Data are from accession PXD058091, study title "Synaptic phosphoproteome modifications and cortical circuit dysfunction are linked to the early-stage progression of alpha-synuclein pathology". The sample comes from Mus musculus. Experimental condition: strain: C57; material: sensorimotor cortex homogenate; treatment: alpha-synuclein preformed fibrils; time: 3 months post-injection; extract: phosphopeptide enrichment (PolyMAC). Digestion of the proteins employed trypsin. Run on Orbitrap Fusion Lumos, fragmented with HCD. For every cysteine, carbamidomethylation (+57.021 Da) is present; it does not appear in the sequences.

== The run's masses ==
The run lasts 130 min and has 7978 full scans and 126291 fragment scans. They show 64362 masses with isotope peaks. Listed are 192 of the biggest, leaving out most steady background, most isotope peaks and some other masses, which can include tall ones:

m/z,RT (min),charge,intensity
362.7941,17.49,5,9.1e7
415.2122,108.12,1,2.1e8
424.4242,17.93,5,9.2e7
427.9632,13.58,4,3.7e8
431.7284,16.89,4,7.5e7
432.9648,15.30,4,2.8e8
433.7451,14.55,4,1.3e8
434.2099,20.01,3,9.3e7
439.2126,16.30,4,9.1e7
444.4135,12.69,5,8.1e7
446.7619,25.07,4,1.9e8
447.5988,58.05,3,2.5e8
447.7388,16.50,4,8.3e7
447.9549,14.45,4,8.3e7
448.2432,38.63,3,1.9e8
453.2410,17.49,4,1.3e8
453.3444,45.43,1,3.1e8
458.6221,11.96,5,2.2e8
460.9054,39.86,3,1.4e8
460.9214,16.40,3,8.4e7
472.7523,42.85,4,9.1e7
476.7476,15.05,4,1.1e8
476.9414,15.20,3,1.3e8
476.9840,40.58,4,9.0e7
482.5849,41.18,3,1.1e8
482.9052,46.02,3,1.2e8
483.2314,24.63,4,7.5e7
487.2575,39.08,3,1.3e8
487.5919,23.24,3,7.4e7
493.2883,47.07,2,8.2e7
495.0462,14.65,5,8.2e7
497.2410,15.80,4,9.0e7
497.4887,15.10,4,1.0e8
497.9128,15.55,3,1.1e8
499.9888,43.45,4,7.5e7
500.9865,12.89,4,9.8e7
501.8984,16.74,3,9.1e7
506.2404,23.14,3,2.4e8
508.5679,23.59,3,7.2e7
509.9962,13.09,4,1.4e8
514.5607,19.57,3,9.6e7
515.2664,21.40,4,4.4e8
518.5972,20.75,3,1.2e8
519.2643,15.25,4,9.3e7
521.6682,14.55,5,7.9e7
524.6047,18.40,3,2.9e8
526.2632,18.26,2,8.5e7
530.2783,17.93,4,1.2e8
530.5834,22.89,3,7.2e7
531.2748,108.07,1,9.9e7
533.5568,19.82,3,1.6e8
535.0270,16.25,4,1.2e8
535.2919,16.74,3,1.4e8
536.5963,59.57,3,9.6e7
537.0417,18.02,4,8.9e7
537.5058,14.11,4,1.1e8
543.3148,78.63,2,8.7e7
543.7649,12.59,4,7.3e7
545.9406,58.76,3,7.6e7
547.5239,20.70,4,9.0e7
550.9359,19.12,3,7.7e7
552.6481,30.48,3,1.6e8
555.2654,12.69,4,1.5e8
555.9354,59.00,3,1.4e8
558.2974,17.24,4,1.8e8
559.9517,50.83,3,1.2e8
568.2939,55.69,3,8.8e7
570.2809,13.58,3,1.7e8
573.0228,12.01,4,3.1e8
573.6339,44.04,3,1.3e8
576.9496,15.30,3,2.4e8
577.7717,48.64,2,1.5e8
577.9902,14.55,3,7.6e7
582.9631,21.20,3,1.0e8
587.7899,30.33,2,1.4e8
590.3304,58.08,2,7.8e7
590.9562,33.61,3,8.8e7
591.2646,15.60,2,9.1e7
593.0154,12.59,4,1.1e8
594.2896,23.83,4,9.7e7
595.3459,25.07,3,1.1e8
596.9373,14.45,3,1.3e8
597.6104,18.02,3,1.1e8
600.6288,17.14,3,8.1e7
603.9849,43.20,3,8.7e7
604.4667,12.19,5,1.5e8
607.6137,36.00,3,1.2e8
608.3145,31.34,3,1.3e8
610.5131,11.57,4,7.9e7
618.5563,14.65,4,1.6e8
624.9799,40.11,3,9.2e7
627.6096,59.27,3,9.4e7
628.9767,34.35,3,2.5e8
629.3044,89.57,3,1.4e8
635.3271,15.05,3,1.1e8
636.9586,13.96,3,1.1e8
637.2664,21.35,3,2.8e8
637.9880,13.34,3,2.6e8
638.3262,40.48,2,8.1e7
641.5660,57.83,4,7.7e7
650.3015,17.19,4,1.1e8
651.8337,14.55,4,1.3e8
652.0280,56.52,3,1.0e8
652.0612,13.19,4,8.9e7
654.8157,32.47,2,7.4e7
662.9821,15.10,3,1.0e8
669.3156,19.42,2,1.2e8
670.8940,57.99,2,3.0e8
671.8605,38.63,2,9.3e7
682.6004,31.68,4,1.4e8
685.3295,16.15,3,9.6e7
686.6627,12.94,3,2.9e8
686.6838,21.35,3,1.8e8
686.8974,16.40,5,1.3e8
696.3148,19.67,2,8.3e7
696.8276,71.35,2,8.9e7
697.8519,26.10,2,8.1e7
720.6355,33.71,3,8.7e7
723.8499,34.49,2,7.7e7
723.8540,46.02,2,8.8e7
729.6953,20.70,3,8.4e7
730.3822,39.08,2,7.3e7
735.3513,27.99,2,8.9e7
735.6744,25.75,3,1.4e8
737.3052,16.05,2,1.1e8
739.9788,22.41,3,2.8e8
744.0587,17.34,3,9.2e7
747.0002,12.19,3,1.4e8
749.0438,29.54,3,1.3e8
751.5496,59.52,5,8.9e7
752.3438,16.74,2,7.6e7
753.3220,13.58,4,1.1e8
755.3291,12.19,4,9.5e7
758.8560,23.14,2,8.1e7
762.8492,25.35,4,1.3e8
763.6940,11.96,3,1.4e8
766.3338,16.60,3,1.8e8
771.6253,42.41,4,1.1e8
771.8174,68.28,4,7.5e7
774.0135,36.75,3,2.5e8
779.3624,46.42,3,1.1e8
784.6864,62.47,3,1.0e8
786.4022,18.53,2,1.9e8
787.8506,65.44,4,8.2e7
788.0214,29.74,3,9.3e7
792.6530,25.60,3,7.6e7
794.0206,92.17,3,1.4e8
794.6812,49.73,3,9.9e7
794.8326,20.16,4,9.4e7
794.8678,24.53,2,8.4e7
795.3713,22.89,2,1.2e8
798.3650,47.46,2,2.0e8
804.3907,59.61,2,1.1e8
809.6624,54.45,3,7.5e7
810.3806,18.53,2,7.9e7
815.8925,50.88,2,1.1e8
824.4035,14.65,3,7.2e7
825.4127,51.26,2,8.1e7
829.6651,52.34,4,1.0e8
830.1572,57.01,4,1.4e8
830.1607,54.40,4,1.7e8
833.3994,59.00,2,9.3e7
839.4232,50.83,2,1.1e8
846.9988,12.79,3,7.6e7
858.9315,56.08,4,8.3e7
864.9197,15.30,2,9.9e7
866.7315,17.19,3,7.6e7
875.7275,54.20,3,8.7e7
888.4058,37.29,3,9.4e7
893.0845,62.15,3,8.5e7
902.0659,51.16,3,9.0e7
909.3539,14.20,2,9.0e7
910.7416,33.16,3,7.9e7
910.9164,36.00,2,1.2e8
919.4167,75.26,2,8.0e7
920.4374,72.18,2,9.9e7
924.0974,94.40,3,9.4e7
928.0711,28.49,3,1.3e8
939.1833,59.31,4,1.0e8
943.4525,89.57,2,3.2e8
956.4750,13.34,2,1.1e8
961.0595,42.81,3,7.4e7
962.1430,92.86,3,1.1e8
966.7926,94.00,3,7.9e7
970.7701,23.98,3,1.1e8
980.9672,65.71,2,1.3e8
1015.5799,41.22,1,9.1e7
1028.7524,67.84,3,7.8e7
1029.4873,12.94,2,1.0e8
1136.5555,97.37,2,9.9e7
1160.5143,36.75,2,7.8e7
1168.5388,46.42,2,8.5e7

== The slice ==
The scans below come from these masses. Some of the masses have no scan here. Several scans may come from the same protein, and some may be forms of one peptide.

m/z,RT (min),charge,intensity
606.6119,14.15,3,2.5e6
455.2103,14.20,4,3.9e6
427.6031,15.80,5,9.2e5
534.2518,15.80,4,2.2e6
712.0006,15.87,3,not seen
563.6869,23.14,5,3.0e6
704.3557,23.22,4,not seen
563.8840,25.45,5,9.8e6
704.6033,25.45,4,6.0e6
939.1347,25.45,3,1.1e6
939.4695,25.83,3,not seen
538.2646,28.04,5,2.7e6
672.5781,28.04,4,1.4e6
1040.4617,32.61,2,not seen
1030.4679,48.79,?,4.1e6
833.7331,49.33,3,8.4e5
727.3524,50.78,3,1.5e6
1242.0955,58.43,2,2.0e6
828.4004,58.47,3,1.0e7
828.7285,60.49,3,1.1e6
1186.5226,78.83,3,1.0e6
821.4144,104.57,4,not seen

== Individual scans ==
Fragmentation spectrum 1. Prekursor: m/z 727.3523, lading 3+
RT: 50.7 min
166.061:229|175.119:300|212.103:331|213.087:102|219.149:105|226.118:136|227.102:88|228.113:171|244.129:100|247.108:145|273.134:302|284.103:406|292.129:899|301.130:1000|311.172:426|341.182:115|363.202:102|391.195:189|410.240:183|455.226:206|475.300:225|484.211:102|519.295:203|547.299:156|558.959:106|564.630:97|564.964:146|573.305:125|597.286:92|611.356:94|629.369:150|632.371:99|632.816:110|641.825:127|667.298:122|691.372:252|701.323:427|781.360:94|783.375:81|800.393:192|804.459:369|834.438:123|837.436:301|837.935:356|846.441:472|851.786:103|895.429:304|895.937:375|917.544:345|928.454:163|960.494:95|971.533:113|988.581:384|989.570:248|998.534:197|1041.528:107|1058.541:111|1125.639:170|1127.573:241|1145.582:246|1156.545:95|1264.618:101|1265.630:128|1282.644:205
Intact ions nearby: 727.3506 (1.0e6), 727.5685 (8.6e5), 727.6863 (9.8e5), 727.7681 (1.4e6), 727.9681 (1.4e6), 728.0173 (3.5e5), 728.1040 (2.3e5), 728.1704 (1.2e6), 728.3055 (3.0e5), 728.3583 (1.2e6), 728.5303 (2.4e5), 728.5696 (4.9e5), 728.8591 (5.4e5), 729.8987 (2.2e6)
Proposed sequence: SGFVPNVVHSS[Phospho]EEVIKSER
Certainty: 0.75
Lower-ranked matches: SGFVPNVVHS[Phospho]SEEVIKSER, 0.25
The peaks do not settle the modification site.
From: Ras-related protein Rab-39B (Rab39b, Q8BHC1)
Peak identities for the first candidate: b3 292.129; b16-H3PO4^2 846.441; VPN internal 311.172; b16^2 iso1 895.937; b16^2 895.429; y1 175.119; y10-H3PO4 1145.582; y11-H3PO4 1282.644; y4 519.295; b4 391.195; VPNV internal 410.240; PNVVH internal 547.299; y11-H3PO4^2 641.825; y9-H3PO4 1058.541; a4 363.202; y5 632.371; y13-NH3^2 781.360

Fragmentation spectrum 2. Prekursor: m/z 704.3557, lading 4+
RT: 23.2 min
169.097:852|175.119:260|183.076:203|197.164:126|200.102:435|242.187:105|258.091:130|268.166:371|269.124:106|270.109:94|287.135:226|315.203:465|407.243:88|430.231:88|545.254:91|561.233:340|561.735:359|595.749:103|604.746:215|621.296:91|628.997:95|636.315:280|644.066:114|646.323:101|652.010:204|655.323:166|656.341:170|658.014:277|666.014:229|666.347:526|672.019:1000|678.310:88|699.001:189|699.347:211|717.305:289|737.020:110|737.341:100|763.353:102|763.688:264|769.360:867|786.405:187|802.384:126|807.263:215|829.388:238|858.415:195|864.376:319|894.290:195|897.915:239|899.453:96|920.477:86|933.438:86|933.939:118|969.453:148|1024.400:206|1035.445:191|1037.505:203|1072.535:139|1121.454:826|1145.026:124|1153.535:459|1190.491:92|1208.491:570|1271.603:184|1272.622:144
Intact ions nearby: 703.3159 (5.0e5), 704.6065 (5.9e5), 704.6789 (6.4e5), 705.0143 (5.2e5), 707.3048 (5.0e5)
Proposed sequence: KIPAVPNGTAAHGEAEPHGGHSGPELQR
Certainty: 0.90
From: Sodium-driven chloride bicarbonate exchanger (Slc4a10, Q5DTL9)
Peak identities: y23^3 769.360; y23^2 1153.535; PAV internal 268.166; y12^2 636.315; y1 175.119; y17^2 897.915; y16^2 829.388; y10 1037.505; y26^3 858.415; y21^3 699.001; y7 786.405; y24^3 802.384; y23-NH3^2 1145.026; y18^2 iso1 933.939; y26^4 644.066; y22^3 737.020; PNG internal 269.124; b2 242.187; y18^2 933.438
Probably mixed in: AQSPCFGDDDPAK (2+, m/z 704.30): b2 200.102; b3 287.135; y3 315.203; y4 430.231; y5 545.254; y7 717.305; y8 864.376; y9 1024.400; y10 1121.454; y11 1208.491

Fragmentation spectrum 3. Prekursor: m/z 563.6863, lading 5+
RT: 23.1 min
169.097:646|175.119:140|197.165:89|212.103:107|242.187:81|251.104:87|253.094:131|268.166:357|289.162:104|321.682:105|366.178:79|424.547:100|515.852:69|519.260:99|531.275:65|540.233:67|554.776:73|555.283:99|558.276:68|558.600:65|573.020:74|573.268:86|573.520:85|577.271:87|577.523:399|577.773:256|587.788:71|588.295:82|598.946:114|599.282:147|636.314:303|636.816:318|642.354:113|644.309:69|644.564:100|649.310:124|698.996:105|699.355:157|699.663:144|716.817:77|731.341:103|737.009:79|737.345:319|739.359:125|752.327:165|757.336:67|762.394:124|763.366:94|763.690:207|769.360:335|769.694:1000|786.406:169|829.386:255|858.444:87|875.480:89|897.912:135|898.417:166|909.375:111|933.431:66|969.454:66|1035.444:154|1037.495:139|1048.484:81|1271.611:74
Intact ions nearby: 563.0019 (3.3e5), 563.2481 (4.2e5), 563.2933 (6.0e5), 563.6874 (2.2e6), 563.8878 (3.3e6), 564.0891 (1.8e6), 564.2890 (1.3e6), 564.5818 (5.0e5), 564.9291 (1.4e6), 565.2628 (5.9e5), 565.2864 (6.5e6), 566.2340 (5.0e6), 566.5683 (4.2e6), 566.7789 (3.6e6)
The same neutral mass as scan 2, in a different charge state and at about the same time. The peaks in common include scan 2's y10, y12^2, y16^2, y17^2, y18^2, y21^3, y22^3 and y23^3.
Proposed sequence: KIPAVPNGTAAHGEAEPHGGHSGPELQR
Certainty: 0.90
From: Sodium-driven chloride bicarbonate exchanger (Slc4a10, Q5DTL9)
Peak identities: PAV internal 268.166; y23^3 769.360; y12^2 iso1 636.816; y12^2 636.314; y16^2 829.386; y7 786.406; y17^2 iso1 898.417; b15-NH3^2 699.355; y17^3 iso1 599.282; y1 175.119; y10 1037.495; y17^2 897.912; y17^3 598.946; y5 642.354; y21^3 698.996; y5^2 321.682; y12^3 424.547; y10^2 519.260; y11^2 iso1 588.295; b2 242.187; y22^3 737.009; y12 1271.611; y11^2 587.788; y18^2 933.431

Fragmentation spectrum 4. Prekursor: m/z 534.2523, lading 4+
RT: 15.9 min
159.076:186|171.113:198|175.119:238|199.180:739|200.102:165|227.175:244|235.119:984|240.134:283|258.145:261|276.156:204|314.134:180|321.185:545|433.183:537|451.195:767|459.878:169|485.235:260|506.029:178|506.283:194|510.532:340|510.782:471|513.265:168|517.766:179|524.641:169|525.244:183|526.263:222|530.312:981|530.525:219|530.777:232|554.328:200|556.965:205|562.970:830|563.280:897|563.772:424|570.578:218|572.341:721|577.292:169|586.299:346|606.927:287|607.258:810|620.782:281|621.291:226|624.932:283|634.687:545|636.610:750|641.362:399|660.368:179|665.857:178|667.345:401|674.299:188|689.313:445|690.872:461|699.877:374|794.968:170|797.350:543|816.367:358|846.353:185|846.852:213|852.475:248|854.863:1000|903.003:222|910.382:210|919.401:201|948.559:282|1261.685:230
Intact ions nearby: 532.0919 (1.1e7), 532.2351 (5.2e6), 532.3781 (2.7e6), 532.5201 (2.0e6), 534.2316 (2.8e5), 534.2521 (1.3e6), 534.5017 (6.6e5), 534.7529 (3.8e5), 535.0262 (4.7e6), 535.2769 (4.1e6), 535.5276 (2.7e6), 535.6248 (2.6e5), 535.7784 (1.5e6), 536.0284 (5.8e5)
Proposed sequence: LLAQDSEHDHNDRNWQR
Certainty: 0.90
From: Voltage-dependent L-type calcium channel subunit beta-3 (Cacnb3, P54285)
Peak identities: y13^2 854.863; y15^3 636.610; a2 199.180; y12^2 797.350; y10^2 689.313; y9^2 620.782; b2 227.175; y1 175.119; y13-NH3^2 iso1 846.852; y14-NH3^2 910.382; y16^3 674.299; y13-NH3^2 846.353; y10^3 459.878

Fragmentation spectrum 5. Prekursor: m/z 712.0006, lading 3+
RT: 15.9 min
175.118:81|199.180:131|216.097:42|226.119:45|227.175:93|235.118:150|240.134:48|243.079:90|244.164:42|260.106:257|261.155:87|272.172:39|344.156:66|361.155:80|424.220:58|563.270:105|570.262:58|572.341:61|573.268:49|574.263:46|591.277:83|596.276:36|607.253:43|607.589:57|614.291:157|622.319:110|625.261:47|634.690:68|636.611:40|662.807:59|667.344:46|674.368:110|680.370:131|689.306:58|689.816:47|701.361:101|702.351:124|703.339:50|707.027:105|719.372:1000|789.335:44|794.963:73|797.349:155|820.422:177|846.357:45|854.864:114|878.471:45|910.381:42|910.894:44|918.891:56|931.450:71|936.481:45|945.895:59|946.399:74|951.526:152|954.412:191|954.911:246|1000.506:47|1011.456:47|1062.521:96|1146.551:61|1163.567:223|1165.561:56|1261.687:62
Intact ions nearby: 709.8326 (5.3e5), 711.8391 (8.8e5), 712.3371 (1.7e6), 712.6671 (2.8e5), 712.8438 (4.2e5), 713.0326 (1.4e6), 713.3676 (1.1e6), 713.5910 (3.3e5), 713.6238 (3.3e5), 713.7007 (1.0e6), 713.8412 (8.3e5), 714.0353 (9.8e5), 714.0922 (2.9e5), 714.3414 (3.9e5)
The same neutral mass as scan 4, at another charge and at about the same time. Recurring here: scan 4's b2, y1, y10^2, y12^2, y13^2 and y15^3.
Proposed sequence: LLAQDSEHDHNDRNWQR
Certainty: 0.90
From: Voltage-dependent L-type calcium channel subunit beta-3 (Cacnb3, P54285)
Peak identities: y15^2 iso1 954.911; y15^2 954.412; y12^2 797.349; a2 199.180; y13^2 854.864; y8^2 563.270; b2 227.175; y1 175.118; y15-NH3^2 iso1 946.399; y15-NH3^2 945.895; y10^2 689.306; y14^2 918.891; y13-NH3^2 846.357; y14-NH3^2 910.381; y15^3 636.611

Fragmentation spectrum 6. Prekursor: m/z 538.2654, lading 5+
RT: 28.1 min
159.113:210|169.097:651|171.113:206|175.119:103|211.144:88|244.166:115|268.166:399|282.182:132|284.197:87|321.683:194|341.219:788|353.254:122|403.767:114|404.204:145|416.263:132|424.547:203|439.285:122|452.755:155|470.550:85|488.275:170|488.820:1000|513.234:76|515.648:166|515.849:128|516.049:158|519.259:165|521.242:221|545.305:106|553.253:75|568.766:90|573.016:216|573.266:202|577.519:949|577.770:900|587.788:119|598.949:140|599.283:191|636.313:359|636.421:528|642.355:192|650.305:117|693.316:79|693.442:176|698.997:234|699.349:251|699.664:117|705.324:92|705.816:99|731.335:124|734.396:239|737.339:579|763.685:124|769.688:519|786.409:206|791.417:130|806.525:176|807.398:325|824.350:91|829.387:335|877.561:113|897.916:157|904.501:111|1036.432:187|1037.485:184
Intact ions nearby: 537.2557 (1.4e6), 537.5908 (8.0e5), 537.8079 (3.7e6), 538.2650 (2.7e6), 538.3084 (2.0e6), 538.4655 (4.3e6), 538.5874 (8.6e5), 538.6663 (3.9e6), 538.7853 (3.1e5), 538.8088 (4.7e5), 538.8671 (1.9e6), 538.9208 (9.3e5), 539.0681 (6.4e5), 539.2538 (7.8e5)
Compared with scan 2, the neutral mass is about 127.10 Da lighter. Shared peaks include that scan's y1, y7, y12^2, y16^2, y17^2 and y21^3.
Proposed sequence: IPAVPN[Deamidated]GTAAHGEAEPHGGHSGPELQR
Certainty: 0.85
Lower-ranked matches: none of these, 0.15
From: Sodium-driven chloride bicarbonate exchanger (Slc4a10, Q5DTL9)
Peak identities: y22^3 737.339; y23^3 769.688; PAV internal 268.166; y12^2 636.313; y16^2 829.387; y21^3 698.997; y7 786.409; y12^3 424.547; y5^2 321.683; y5 642.355; y17^3 iso1 599.283; y26^5 515.648; y10^2 519.259; y26^5 iso2 516.049; y17^2 897.916; y17^3 598.949; b3 282.182; y3 416.263; y26^5 iso1 515.849; y11^2 587.788; y4 545.305; y1 175.119; b2 211.144; PN[Deamidated]GTAA internal 513.234; y16^3 553.253

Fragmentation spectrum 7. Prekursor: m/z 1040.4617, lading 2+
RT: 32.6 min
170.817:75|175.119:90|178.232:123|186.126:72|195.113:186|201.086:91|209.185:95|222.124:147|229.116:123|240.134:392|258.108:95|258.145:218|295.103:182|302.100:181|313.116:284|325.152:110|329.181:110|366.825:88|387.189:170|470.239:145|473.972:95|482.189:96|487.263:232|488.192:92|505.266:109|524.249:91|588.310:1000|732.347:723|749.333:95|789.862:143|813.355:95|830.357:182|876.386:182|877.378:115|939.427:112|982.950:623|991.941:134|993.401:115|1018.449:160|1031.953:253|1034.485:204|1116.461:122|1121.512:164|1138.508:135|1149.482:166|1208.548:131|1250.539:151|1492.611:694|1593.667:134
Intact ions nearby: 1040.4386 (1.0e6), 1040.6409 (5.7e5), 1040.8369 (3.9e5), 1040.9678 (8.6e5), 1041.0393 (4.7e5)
Proposed sequence: DSGLEDGRESPSFDTPSQR
Certainty: 0.99
From: Sodium-driven chloride bicarbonate exchanger (Slc4a10, Q5DTL9)
Peak identities: y5 588.310; y13^2 732.347; b14 1492.611; y18^2 982.950; SGL-H2O internal 240.134; p-NH3^2 1031.953; y4 487.263; SGL internal 258.145; y9 1034.485; b8 830.357; EDG internal 302.100; SGLE internal 387.189; y10 1121.512; y4-NH3 470.239; y14^2 789.862; b15 1593.667; y17^2 939.427; y1 175.119

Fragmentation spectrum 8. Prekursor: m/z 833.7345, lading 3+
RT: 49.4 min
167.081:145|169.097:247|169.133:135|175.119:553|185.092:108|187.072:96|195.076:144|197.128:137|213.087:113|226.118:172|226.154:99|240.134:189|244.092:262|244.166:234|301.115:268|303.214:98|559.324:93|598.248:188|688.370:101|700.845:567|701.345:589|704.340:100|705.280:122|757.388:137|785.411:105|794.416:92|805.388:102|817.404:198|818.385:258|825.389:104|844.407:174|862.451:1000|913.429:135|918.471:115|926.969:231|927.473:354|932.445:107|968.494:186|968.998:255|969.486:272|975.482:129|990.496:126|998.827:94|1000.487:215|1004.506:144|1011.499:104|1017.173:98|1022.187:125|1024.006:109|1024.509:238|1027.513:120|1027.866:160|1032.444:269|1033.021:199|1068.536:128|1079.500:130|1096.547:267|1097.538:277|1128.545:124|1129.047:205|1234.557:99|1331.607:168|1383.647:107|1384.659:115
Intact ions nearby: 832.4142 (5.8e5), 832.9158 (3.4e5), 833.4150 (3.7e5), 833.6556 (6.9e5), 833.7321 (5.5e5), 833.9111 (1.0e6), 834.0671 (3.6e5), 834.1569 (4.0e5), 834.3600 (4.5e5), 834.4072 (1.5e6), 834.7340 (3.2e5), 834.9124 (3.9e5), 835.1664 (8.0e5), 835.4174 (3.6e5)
Proposed sequence: DQGAQM[Oxidation]EPLLPTRNDEEAVVDR
Certainty: 0.99
From: Sodium-driven chloride bicarbonate exchanger (Slc4a10, Q5DTL9)
Peak identities: y15^2 862.451; y12^2 iso1 701.345; y12^2 700.845; y1 175.119; y16^2 iso1 927.473; b3 301.115; y20-CH4SO^2 1096.547; b2 244.092; y17-CH4SO^2 iso1 968.998; y16^2 926.969; y17^2 1000.487; y20^2 iso1 1129.047; y7 817.404; y17-CH4SO^2 968.494; y13^2 757.388; y20^2 1128.545; y16-NH3^2 918.471; y12-NH3 iso1 1384.659; y12-NH3 1383.647; y8 932.445; y6 688.370; y5 559.324

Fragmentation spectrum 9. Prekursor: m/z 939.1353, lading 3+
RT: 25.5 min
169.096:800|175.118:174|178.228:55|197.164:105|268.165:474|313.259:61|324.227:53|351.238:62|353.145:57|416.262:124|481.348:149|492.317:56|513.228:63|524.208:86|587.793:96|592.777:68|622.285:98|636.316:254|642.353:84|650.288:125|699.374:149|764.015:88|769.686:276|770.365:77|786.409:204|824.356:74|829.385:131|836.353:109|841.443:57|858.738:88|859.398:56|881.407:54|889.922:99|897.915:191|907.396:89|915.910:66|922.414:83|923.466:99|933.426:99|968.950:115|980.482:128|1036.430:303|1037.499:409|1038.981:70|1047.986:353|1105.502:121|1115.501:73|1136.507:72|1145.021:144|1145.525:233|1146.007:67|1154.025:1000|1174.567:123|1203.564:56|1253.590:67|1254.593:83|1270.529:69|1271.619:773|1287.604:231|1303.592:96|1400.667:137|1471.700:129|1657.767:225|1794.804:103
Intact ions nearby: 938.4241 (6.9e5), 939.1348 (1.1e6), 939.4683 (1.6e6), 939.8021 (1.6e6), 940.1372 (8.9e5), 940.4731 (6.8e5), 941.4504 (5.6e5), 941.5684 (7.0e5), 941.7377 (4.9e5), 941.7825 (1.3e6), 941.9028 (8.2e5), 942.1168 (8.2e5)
Against scan 3, the neutral mass is about 0.99 Da heavier. Shared peaks include that scan's y7, y10, y11^2, y12, y12^2, y16^2, y17^2 and y18^2.
Proposed sequence: KIPAVPN[Deamidated]GTAAHGEAEPHGGHSGPELQR
Certainty: 0.99
From: Sodium-driven chloride bicarbonate exchanger (Slc4a10, Q5DTL9)
Peak identities: y23^2 1154.025; PA internal 169.096; y12 1271.619; PAV internal 268.165; y10 1037.499; y21^2 1047.986; y12^2 636.316; y23-NH3^2 1145.525; y26^2 1287.604; y16 1657.767; y7 786.409; y17^2 897.915; y1 175.118; y6 699.374; y23-H2O^2 1145.021; y13 1400.667; y16^2 829.385; y14 1471.700; y9 980.482; y3 416.262; y11 1174.567; y22^2 1105.502; y19^2 968.950; y17 1794.804; y8 923.466; y18^2 933.426; y11^2 587.793; y26^3 858.738; y5 642.353; y12-NH3 1254.593; y21-H2O^2 1038.981; PN[Deamidated]GTAA internal 513.228; b5-NH3 492.317; y24^2 1203.564

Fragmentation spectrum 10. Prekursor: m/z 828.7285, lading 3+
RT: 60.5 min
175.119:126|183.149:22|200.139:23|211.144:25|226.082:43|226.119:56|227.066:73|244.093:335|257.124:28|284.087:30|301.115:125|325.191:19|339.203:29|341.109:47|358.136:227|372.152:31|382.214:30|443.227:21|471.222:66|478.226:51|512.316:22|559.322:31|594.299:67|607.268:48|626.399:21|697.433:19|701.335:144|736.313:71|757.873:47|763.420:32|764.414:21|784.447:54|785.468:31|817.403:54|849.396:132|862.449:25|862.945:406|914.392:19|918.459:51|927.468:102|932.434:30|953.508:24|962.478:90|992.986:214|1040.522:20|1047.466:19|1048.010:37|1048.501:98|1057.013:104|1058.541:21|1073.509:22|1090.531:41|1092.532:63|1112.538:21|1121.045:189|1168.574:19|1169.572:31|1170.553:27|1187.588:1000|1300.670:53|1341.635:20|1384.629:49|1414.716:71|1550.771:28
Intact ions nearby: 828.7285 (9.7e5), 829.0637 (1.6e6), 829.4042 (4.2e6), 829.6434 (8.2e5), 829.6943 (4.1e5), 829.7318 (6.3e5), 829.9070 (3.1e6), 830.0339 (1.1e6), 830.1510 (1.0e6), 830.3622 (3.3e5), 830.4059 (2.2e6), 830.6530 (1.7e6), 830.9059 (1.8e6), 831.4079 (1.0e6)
Against scan 8, the neutral mass is about 15.02 Da lighter. Shared peaks include scan 8's b2, b3, y1, y5, y7 and y8. Moved by the same mass, divided by the ion's charge: that scan's y17^2 to 992.986, y20^2 to 1121.045.
Proposed sequence: DQGAQMEPLLPTRN[Deamidated]DEEAVVDR
Certainty: 0.98
From: Sodium-driven chloride bicarbonate exchanger (Slc4a10, Q5DTL9)
Peak identities: y15^2 862.945; b2 244.093; y17^2 992.986; y20^2 1121.045; y12^2 701.335; y1 175.119; b3 301.115; y18^2 1057.013; y16^2 927.468; b2-NH3 227.066; y19^2 1092.532; y7 817.403; y16-H2O^2 918.459; y12-NH3 1384.629; y13^2 757.873; b2-H2O 226.082; y18-H2O^2 1048.010; b4 372.152; y5 559.322; b3-NH3 284.087; y8 932.434; QGA internal 257.124; PL internal 211.144; PL-CO internal 183.149; y20-NH3^2 1112.538; y9 1047.466

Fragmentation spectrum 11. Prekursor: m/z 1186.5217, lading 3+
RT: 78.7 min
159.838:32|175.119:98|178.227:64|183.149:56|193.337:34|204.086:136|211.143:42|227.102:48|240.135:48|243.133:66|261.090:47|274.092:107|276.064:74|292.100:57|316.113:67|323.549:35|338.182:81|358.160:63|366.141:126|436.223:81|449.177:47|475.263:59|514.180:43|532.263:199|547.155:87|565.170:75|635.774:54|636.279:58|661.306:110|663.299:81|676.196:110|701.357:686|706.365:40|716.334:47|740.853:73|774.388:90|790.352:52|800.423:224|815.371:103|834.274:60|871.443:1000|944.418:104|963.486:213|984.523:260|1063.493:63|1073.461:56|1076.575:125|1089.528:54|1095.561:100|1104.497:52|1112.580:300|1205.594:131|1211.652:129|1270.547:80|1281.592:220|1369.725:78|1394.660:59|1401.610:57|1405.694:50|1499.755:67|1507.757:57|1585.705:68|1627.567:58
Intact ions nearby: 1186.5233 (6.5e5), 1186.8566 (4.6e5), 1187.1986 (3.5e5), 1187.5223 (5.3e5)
Proposed sequence: LEDAEKEEEQS[Phospho]MLAMEDEGTVQLPLEGHYR at M+1
Certainty: 0.99
From: Sodium-driven chloride bicarbonate exchanger (Slc4a10, Q5DTL9)
Peak identities: y7 871.443; y9 1112.580; y8 984.523; y4 532.263; y10 1211.652; y5 661.306; b8 944.418; b7 815.371; y9-NH3 1095.561; y1 175.119; y6 774.388; y2 338.182; y7^2 436.223; b11-H3PO4 1270.547; y12 1369.725; b14-H3PO4 1585.705; EDA internal 316.113; b2 243.133; b3 358.160; b11-H3PO4^2 iso1 636.279; LP-CO internal 183.149; b9 1073.461; b11-H3PO4^2 635.774; ME internal 261.090; LP internal 211.143

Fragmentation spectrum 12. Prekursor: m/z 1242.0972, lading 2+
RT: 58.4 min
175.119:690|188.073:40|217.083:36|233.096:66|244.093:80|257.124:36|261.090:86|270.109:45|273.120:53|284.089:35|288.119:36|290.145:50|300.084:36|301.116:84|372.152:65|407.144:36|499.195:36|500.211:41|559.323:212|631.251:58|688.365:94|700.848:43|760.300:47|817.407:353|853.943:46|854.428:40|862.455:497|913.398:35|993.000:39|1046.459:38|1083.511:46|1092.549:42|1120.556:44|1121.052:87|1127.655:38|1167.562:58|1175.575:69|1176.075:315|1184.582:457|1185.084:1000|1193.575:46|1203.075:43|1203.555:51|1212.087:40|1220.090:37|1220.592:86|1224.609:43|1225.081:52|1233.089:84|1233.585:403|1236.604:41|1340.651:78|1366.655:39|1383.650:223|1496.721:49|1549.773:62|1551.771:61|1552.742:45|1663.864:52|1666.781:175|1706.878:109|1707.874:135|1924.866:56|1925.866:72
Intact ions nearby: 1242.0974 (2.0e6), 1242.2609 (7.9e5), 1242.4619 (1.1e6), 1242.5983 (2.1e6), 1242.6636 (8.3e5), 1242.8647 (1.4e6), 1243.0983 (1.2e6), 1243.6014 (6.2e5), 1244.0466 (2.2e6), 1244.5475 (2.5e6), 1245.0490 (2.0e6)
Against scan 10, this peptide measures about 0.98 Da lighter. The peaks in common include that scan's b2, b3, b4, y1, y5 and y7. Moved by the same mass, divided by the ion's charge: scan 10's y12^2 to 700.848, y15^2 to 862.455, y20^2 to 1120.556.
Proposed sequence: DQGAQMEPLLPTRNDEEAVVDR
Certainty: 0.99
From: Sodium-driven chloride bicarbonate exchanger (Slc4a10, Q5DTL9)
Peak identities: y21^2 iso1 1185.084; y1 175.119; y15^2 862.455; y21^2 1184.582; p-NH3^2 1233.585; y7 817.407; y21-NH3^2 1176.075; y12-NH3 1383.650; y5 559.323; b15 1666.781; y15-NH3 iso1 1707.874; y15-NH3 1706.878; y6 688.365; y20^2 iso1 1121.052; ME internal 261.090; b3 301.116; p-H2O^2 1233.089; b2 244.093; b17 iso1 1925.866; y21-H2O^2 1175.575; ME-CO internal 233.096; b4 372.152; b14 1551.771; b6 631.251; b17 1924.866; a3 273.120; y2 290.145; y13-NH3 1496.721; b7 760.300; y15-NH3^2 853.943; b10 1083.511; y20^2 1120.556; y12^2 700.848; b5 500.211; QGA internal 257.124; b3-NH3 284.089

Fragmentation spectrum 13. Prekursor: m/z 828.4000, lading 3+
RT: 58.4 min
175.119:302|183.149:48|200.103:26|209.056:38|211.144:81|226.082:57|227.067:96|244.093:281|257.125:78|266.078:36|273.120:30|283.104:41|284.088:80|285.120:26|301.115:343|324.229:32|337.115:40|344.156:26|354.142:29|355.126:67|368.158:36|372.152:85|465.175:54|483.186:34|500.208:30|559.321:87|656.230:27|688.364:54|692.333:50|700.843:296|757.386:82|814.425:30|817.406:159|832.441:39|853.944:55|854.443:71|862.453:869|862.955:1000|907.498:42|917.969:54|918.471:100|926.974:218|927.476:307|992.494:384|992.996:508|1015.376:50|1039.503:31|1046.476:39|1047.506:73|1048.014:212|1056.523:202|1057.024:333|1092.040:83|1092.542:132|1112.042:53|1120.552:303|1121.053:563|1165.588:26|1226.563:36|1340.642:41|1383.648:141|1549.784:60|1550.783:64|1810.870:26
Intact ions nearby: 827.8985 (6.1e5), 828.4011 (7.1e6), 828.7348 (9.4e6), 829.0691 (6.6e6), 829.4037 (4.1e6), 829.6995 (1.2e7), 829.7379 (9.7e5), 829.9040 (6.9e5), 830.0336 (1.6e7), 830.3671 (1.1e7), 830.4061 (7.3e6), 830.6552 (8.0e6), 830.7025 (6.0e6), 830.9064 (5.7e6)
The same neutral mass as scan 12, in a different charge state and at about the same time. The peaks in common include scan 12's b5, y1, y5, y6, y7, y12^2, y15^2 and y20^2.
Proposed sequence: DQGAQMEPLLPTRNDEEAVVDR
Certainty: 0.99
From: Sodium-driven chloride bicarbonate exchanger (Slc4a10, Q5DTL9)
Peak identities: y15^2 iso1 862.955; y15^2 862.453; y20^2 iso1 1121.053; y17^2 iso1 992.996; y17^2 992.494; b3 301.115; y18^2 iso1 1057.024; y16^2 iso1 927.476; y20^2 1120.552; y1 175.119; y12^2 700.843; b2 244.093; y16^2 926.974; y18-NH3^2 1048.014; y18^2 1056.523; y7 817.406; y12-NH3 1383.648; y19^2 iso1 1092.542; y16-H2O^2 iso1 918.471; b2-NH3 227.067; y5 559.321; b4 372.152; y19^2 1092.040; y13^2 757.386; PL internal 211.144; b3-NH3 284.088; QGA internal 257.125; y15-NH3^2 iso1 854.443; b4-NH3 355.126; b2-H2O 226.082; y15-NH3^2 853.944; y16-H2O^2 917.969; y6 688.364; y20-NH3^2 1112.042; y12-NH3^2 692.333; PL-CO internal 183.149; b3-H2O 283.104; y9 1046.476; b5-NH3 483.186; PLL internal 324.229; b5 500.208; a3 273.120; b4-H2O 354.142; a4 344.156; AQ internal 200.103

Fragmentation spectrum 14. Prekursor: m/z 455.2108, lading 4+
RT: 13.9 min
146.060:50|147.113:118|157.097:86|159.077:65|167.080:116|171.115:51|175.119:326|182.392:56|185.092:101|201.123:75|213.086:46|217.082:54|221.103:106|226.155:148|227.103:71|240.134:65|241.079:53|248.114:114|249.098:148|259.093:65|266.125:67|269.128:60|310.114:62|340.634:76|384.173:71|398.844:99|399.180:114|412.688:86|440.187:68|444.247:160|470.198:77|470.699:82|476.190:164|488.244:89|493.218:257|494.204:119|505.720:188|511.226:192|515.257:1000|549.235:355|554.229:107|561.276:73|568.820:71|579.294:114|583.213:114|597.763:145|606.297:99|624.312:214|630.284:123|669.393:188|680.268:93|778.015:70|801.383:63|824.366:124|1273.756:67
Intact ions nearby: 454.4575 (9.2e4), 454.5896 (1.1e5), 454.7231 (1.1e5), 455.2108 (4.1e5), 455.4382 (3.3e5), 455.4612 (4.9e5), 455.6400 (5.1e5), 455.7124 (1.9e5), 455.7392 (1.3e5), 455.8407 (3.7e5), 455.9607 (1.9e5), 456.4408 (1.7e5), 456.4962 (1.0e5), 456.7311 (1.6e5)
Proposed sequence: QHTSGLPSAN[Deamidated]GHDPQDR
Certainty: 0.99
From: Voltage-dependent L-type calcium channel subunit beta-3 (Cacnb3, P54285)
Peak identities: y4 515.257; y10^2 549.235; y1 175.119; b5-H2O 493.218; b6 624.312; b5 511.226; y9^2 505.720; b2-NH3 249.098; y11^2 597.763; y7 824.366; y5 630.284; b5-NH3 494.204; PS-H2O internal 167.080; y11^3 iso1 399.180; b2-H2O 248.114; PS internal 185.092; y11^3 398.844; b6-H2O 606.297; y7^2 412.688; PS-CO internal 157.097; y8^2 iso1 470.699; y8^2 470.198; y6^2 384.173; b2 266.125; SA internal 159.077; N[Deamidated]GH internal 310.114; DP internal 213.086

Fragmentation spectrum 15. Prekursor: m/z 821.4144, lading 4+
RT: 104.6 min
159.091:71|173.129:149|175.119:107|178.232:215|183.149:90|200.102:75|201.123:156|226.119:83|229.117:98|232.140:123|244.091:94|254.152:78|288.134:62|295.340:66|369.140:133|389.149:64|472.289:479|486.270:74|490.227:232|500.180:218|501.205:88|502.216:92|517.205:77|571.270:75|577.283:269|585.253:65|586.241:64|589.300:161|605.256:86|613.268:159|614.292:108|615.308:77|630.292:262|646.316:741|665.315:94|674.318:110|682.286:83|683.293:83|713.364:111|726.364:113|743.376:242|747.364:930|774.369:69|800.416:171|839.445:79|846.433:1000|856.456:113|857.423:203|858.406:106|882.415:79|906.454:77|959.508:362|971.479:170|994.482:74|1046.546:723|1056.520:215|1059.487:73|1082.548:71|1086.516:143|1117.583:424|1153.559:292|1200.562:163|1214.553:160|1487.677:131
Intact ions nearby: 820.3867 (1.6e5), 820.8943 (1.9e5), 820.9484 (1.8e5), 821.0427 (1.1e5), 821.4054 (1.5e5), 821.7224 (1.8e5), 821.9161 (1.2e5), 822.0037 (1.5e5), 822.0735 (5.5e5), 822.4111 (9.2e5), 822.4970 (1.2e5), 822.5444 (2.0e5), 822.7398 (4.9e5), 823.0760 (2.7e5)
Proposed sequence: DRNDLVSGIDEFLDQVTVLPPGEWDPSIR
Certainty: 0.90
From: Sodium-driven chloride bicarbonate exchanger (Slc4a10, Q5DTL9)
Peak identities: y4 472.289; y10 1153.559; y10^2 577.283; y9 1056.520; b8 857.423; b11 1214.553; b6 713.364; b5 614.292; y1 175.119; b4 501.205; imm(W) 159.091
Probably mixed in: QAADMILLDDNFASIVTGVEEGR (3+, m/z 822.07): b2 200.102; y2 232.140; y4 490.227; b5 517.205; b6 630.292; y6 646.316; b7 743.376; y7 747.364; y8 846.433; b8 856.456; y10 1046.546; b10 1086.516; y11 1117.583; b11 1200.562

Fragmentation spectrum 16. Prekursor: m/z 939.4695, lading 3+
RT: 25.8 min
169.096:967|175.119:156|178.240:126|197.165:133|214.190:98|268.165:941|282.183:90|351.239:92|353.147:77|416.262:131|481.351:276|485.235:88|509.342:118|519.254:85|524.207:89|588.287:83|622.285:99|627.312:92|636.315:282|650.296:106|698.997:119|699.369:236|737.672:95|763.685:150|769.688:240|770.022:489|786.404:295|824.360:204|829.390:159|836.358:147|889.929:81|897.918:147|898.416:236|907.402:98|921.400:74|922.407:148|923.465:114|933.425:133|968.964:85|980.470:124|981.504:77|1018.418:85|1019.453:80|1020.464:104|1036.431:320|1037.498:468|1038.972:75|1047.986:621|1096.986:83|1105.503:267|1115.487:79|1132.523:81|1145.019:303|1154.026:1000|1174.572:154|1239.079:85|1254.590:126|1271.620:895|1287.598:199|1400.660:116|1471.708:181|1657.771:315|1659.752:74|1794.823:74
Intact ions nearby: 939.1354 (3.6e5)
Proposed sequence: KIPAVPN[Deamidated]GTAAHGEAEPHGGHSGPELQR at M+1
Certainty: 0.90
From: Sodium-driven chloride bicarbonate exchanger (Slc4a10, Q5DTL9)
Peak identities: y23^2 1154.026; PA internal 169.096; PAV internal 268.165; y12 1271.620; y21^2 1047.986; y10 1037.498; y16 1657.771; y23-H2O^2 1145.019; y7 786.404; y12^2 636.315; a5 481.351; y22^2 1105.503; y6 699.369; y17^2 iso1 898.416; y26^2 1287.598; y14 1471.708; y16^2 829.390; y1 175.119; y11 1174.572; y17^2 897.918; y18^2 933.425; y3 416.262; y12-NH3 1254.590; b5 509.342; y13 1400.660; y8 923.465; a2 214.190; y12-H2O^2 627.312; IPA internal 282.183; y10^2 519.254; y19^2 968.964; y25^2 1239.079; y22-NH3^2 1096.986; b18^2 889.929; y21-H2O^2 1038.972; y17 1794.823

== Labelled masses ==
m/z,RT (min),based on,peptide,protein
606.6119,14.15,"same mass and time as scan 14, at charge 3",QHTSGLPSAN[Deamidated]GHDPQDR,Cacnb3
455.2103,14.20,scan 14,QHTSGLPSAN[Deamidated]GHDPQDR,Cacnb3
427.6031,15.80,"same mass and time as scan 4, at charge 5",LLAQDSEHDHNDRNWQR,Cacnb3
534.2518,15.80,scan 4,LLAQDSEHDHNDRNWQR,Cacnb3
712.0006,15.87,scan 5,LLAQDSEHDHNDRNWQR,Cacnb3
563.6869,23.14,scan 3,KIPAVPNGTAAHGEAEPHGGHSGPELQR,Slc4a10
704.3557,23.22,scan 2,KIPAVPNGTAAHGEAEPHGGHSGPELQR,Slc4a10
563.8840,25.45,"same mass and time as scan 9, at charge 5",KIPAVPN[Deamidated]GTAAHGEAEPHGGHSGPELQR,Slc4a10
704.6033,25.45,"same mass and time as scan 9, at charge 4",KIPAVPN[Deamidated]GTAAHGEAEPHGGHSGPELQR,Slc4a10
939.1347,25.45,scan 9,KIPAVPN[Deamidated]GTAAHGEAEPHGGHSGPELQR,Slc4a10
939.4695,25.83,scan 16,KIPAVPN[Deamidated]GTAAHGEAEPHGGHSGPELQR at M+1,Slc4a10
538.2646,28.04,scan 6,IPAVPN[Deamidated]GTAAHGEAEPHGGHSGPELQR,Slc4a10
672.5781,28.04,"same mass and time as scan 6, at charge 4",IPAVPN[Deamidated]GTAAHGEAEPHGGHSGPELQR,Slc4a10
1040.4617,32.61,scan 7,DSGLEDGRESPSFDTPSQR,Slc4a10
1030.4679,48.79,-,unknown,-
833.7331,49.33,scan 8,DQGAQM[Oxidation]EPLLPTRNDEEAVVDR,Slc4a10
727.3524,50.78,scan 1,SGFVPNVVHSS[Phospho]EEVIKSER (site uncertain),Rab39b
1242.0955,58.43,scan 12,DQGAQMEPLLPTRNDEEAVVDR,Slc4a10
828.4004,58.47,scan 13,DQGAQMEPLLPTRNDEEAVVDR,Slc4a10
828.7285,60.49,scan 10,DQGAQMEPLLPTRN[Deamidated]DEEAVVDR,Slc4a10
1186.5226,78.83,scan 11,LEDAEKEEEQS[Phospho]MLAMEDEGTVQLPLEGHYR at M+1,Slc4a10
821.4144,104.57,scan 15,DRNDLVSGIDEFLDQVTVLPPGEWDPSIR,Slc4a10

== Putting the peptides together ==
- Scans 2, 3, 6, 7, 8, 9, 10, 11, 12, 13, 15 and 16: 6 peptides of Sodium-driven chloride bicarbonate exchanger (Slc4a10, Q5DTL9). These scans cover residues 5-26, 80-98, 409-437, 451-478 and 1047-1076 of its 1118 residues.
- Scans 4, 5 and 14: 2 peptides of Voltage-dependent L-type calcium channel subunit beta-3 (Cacnb3, P54285). These scans cover residues 442-475 of its 484 residues.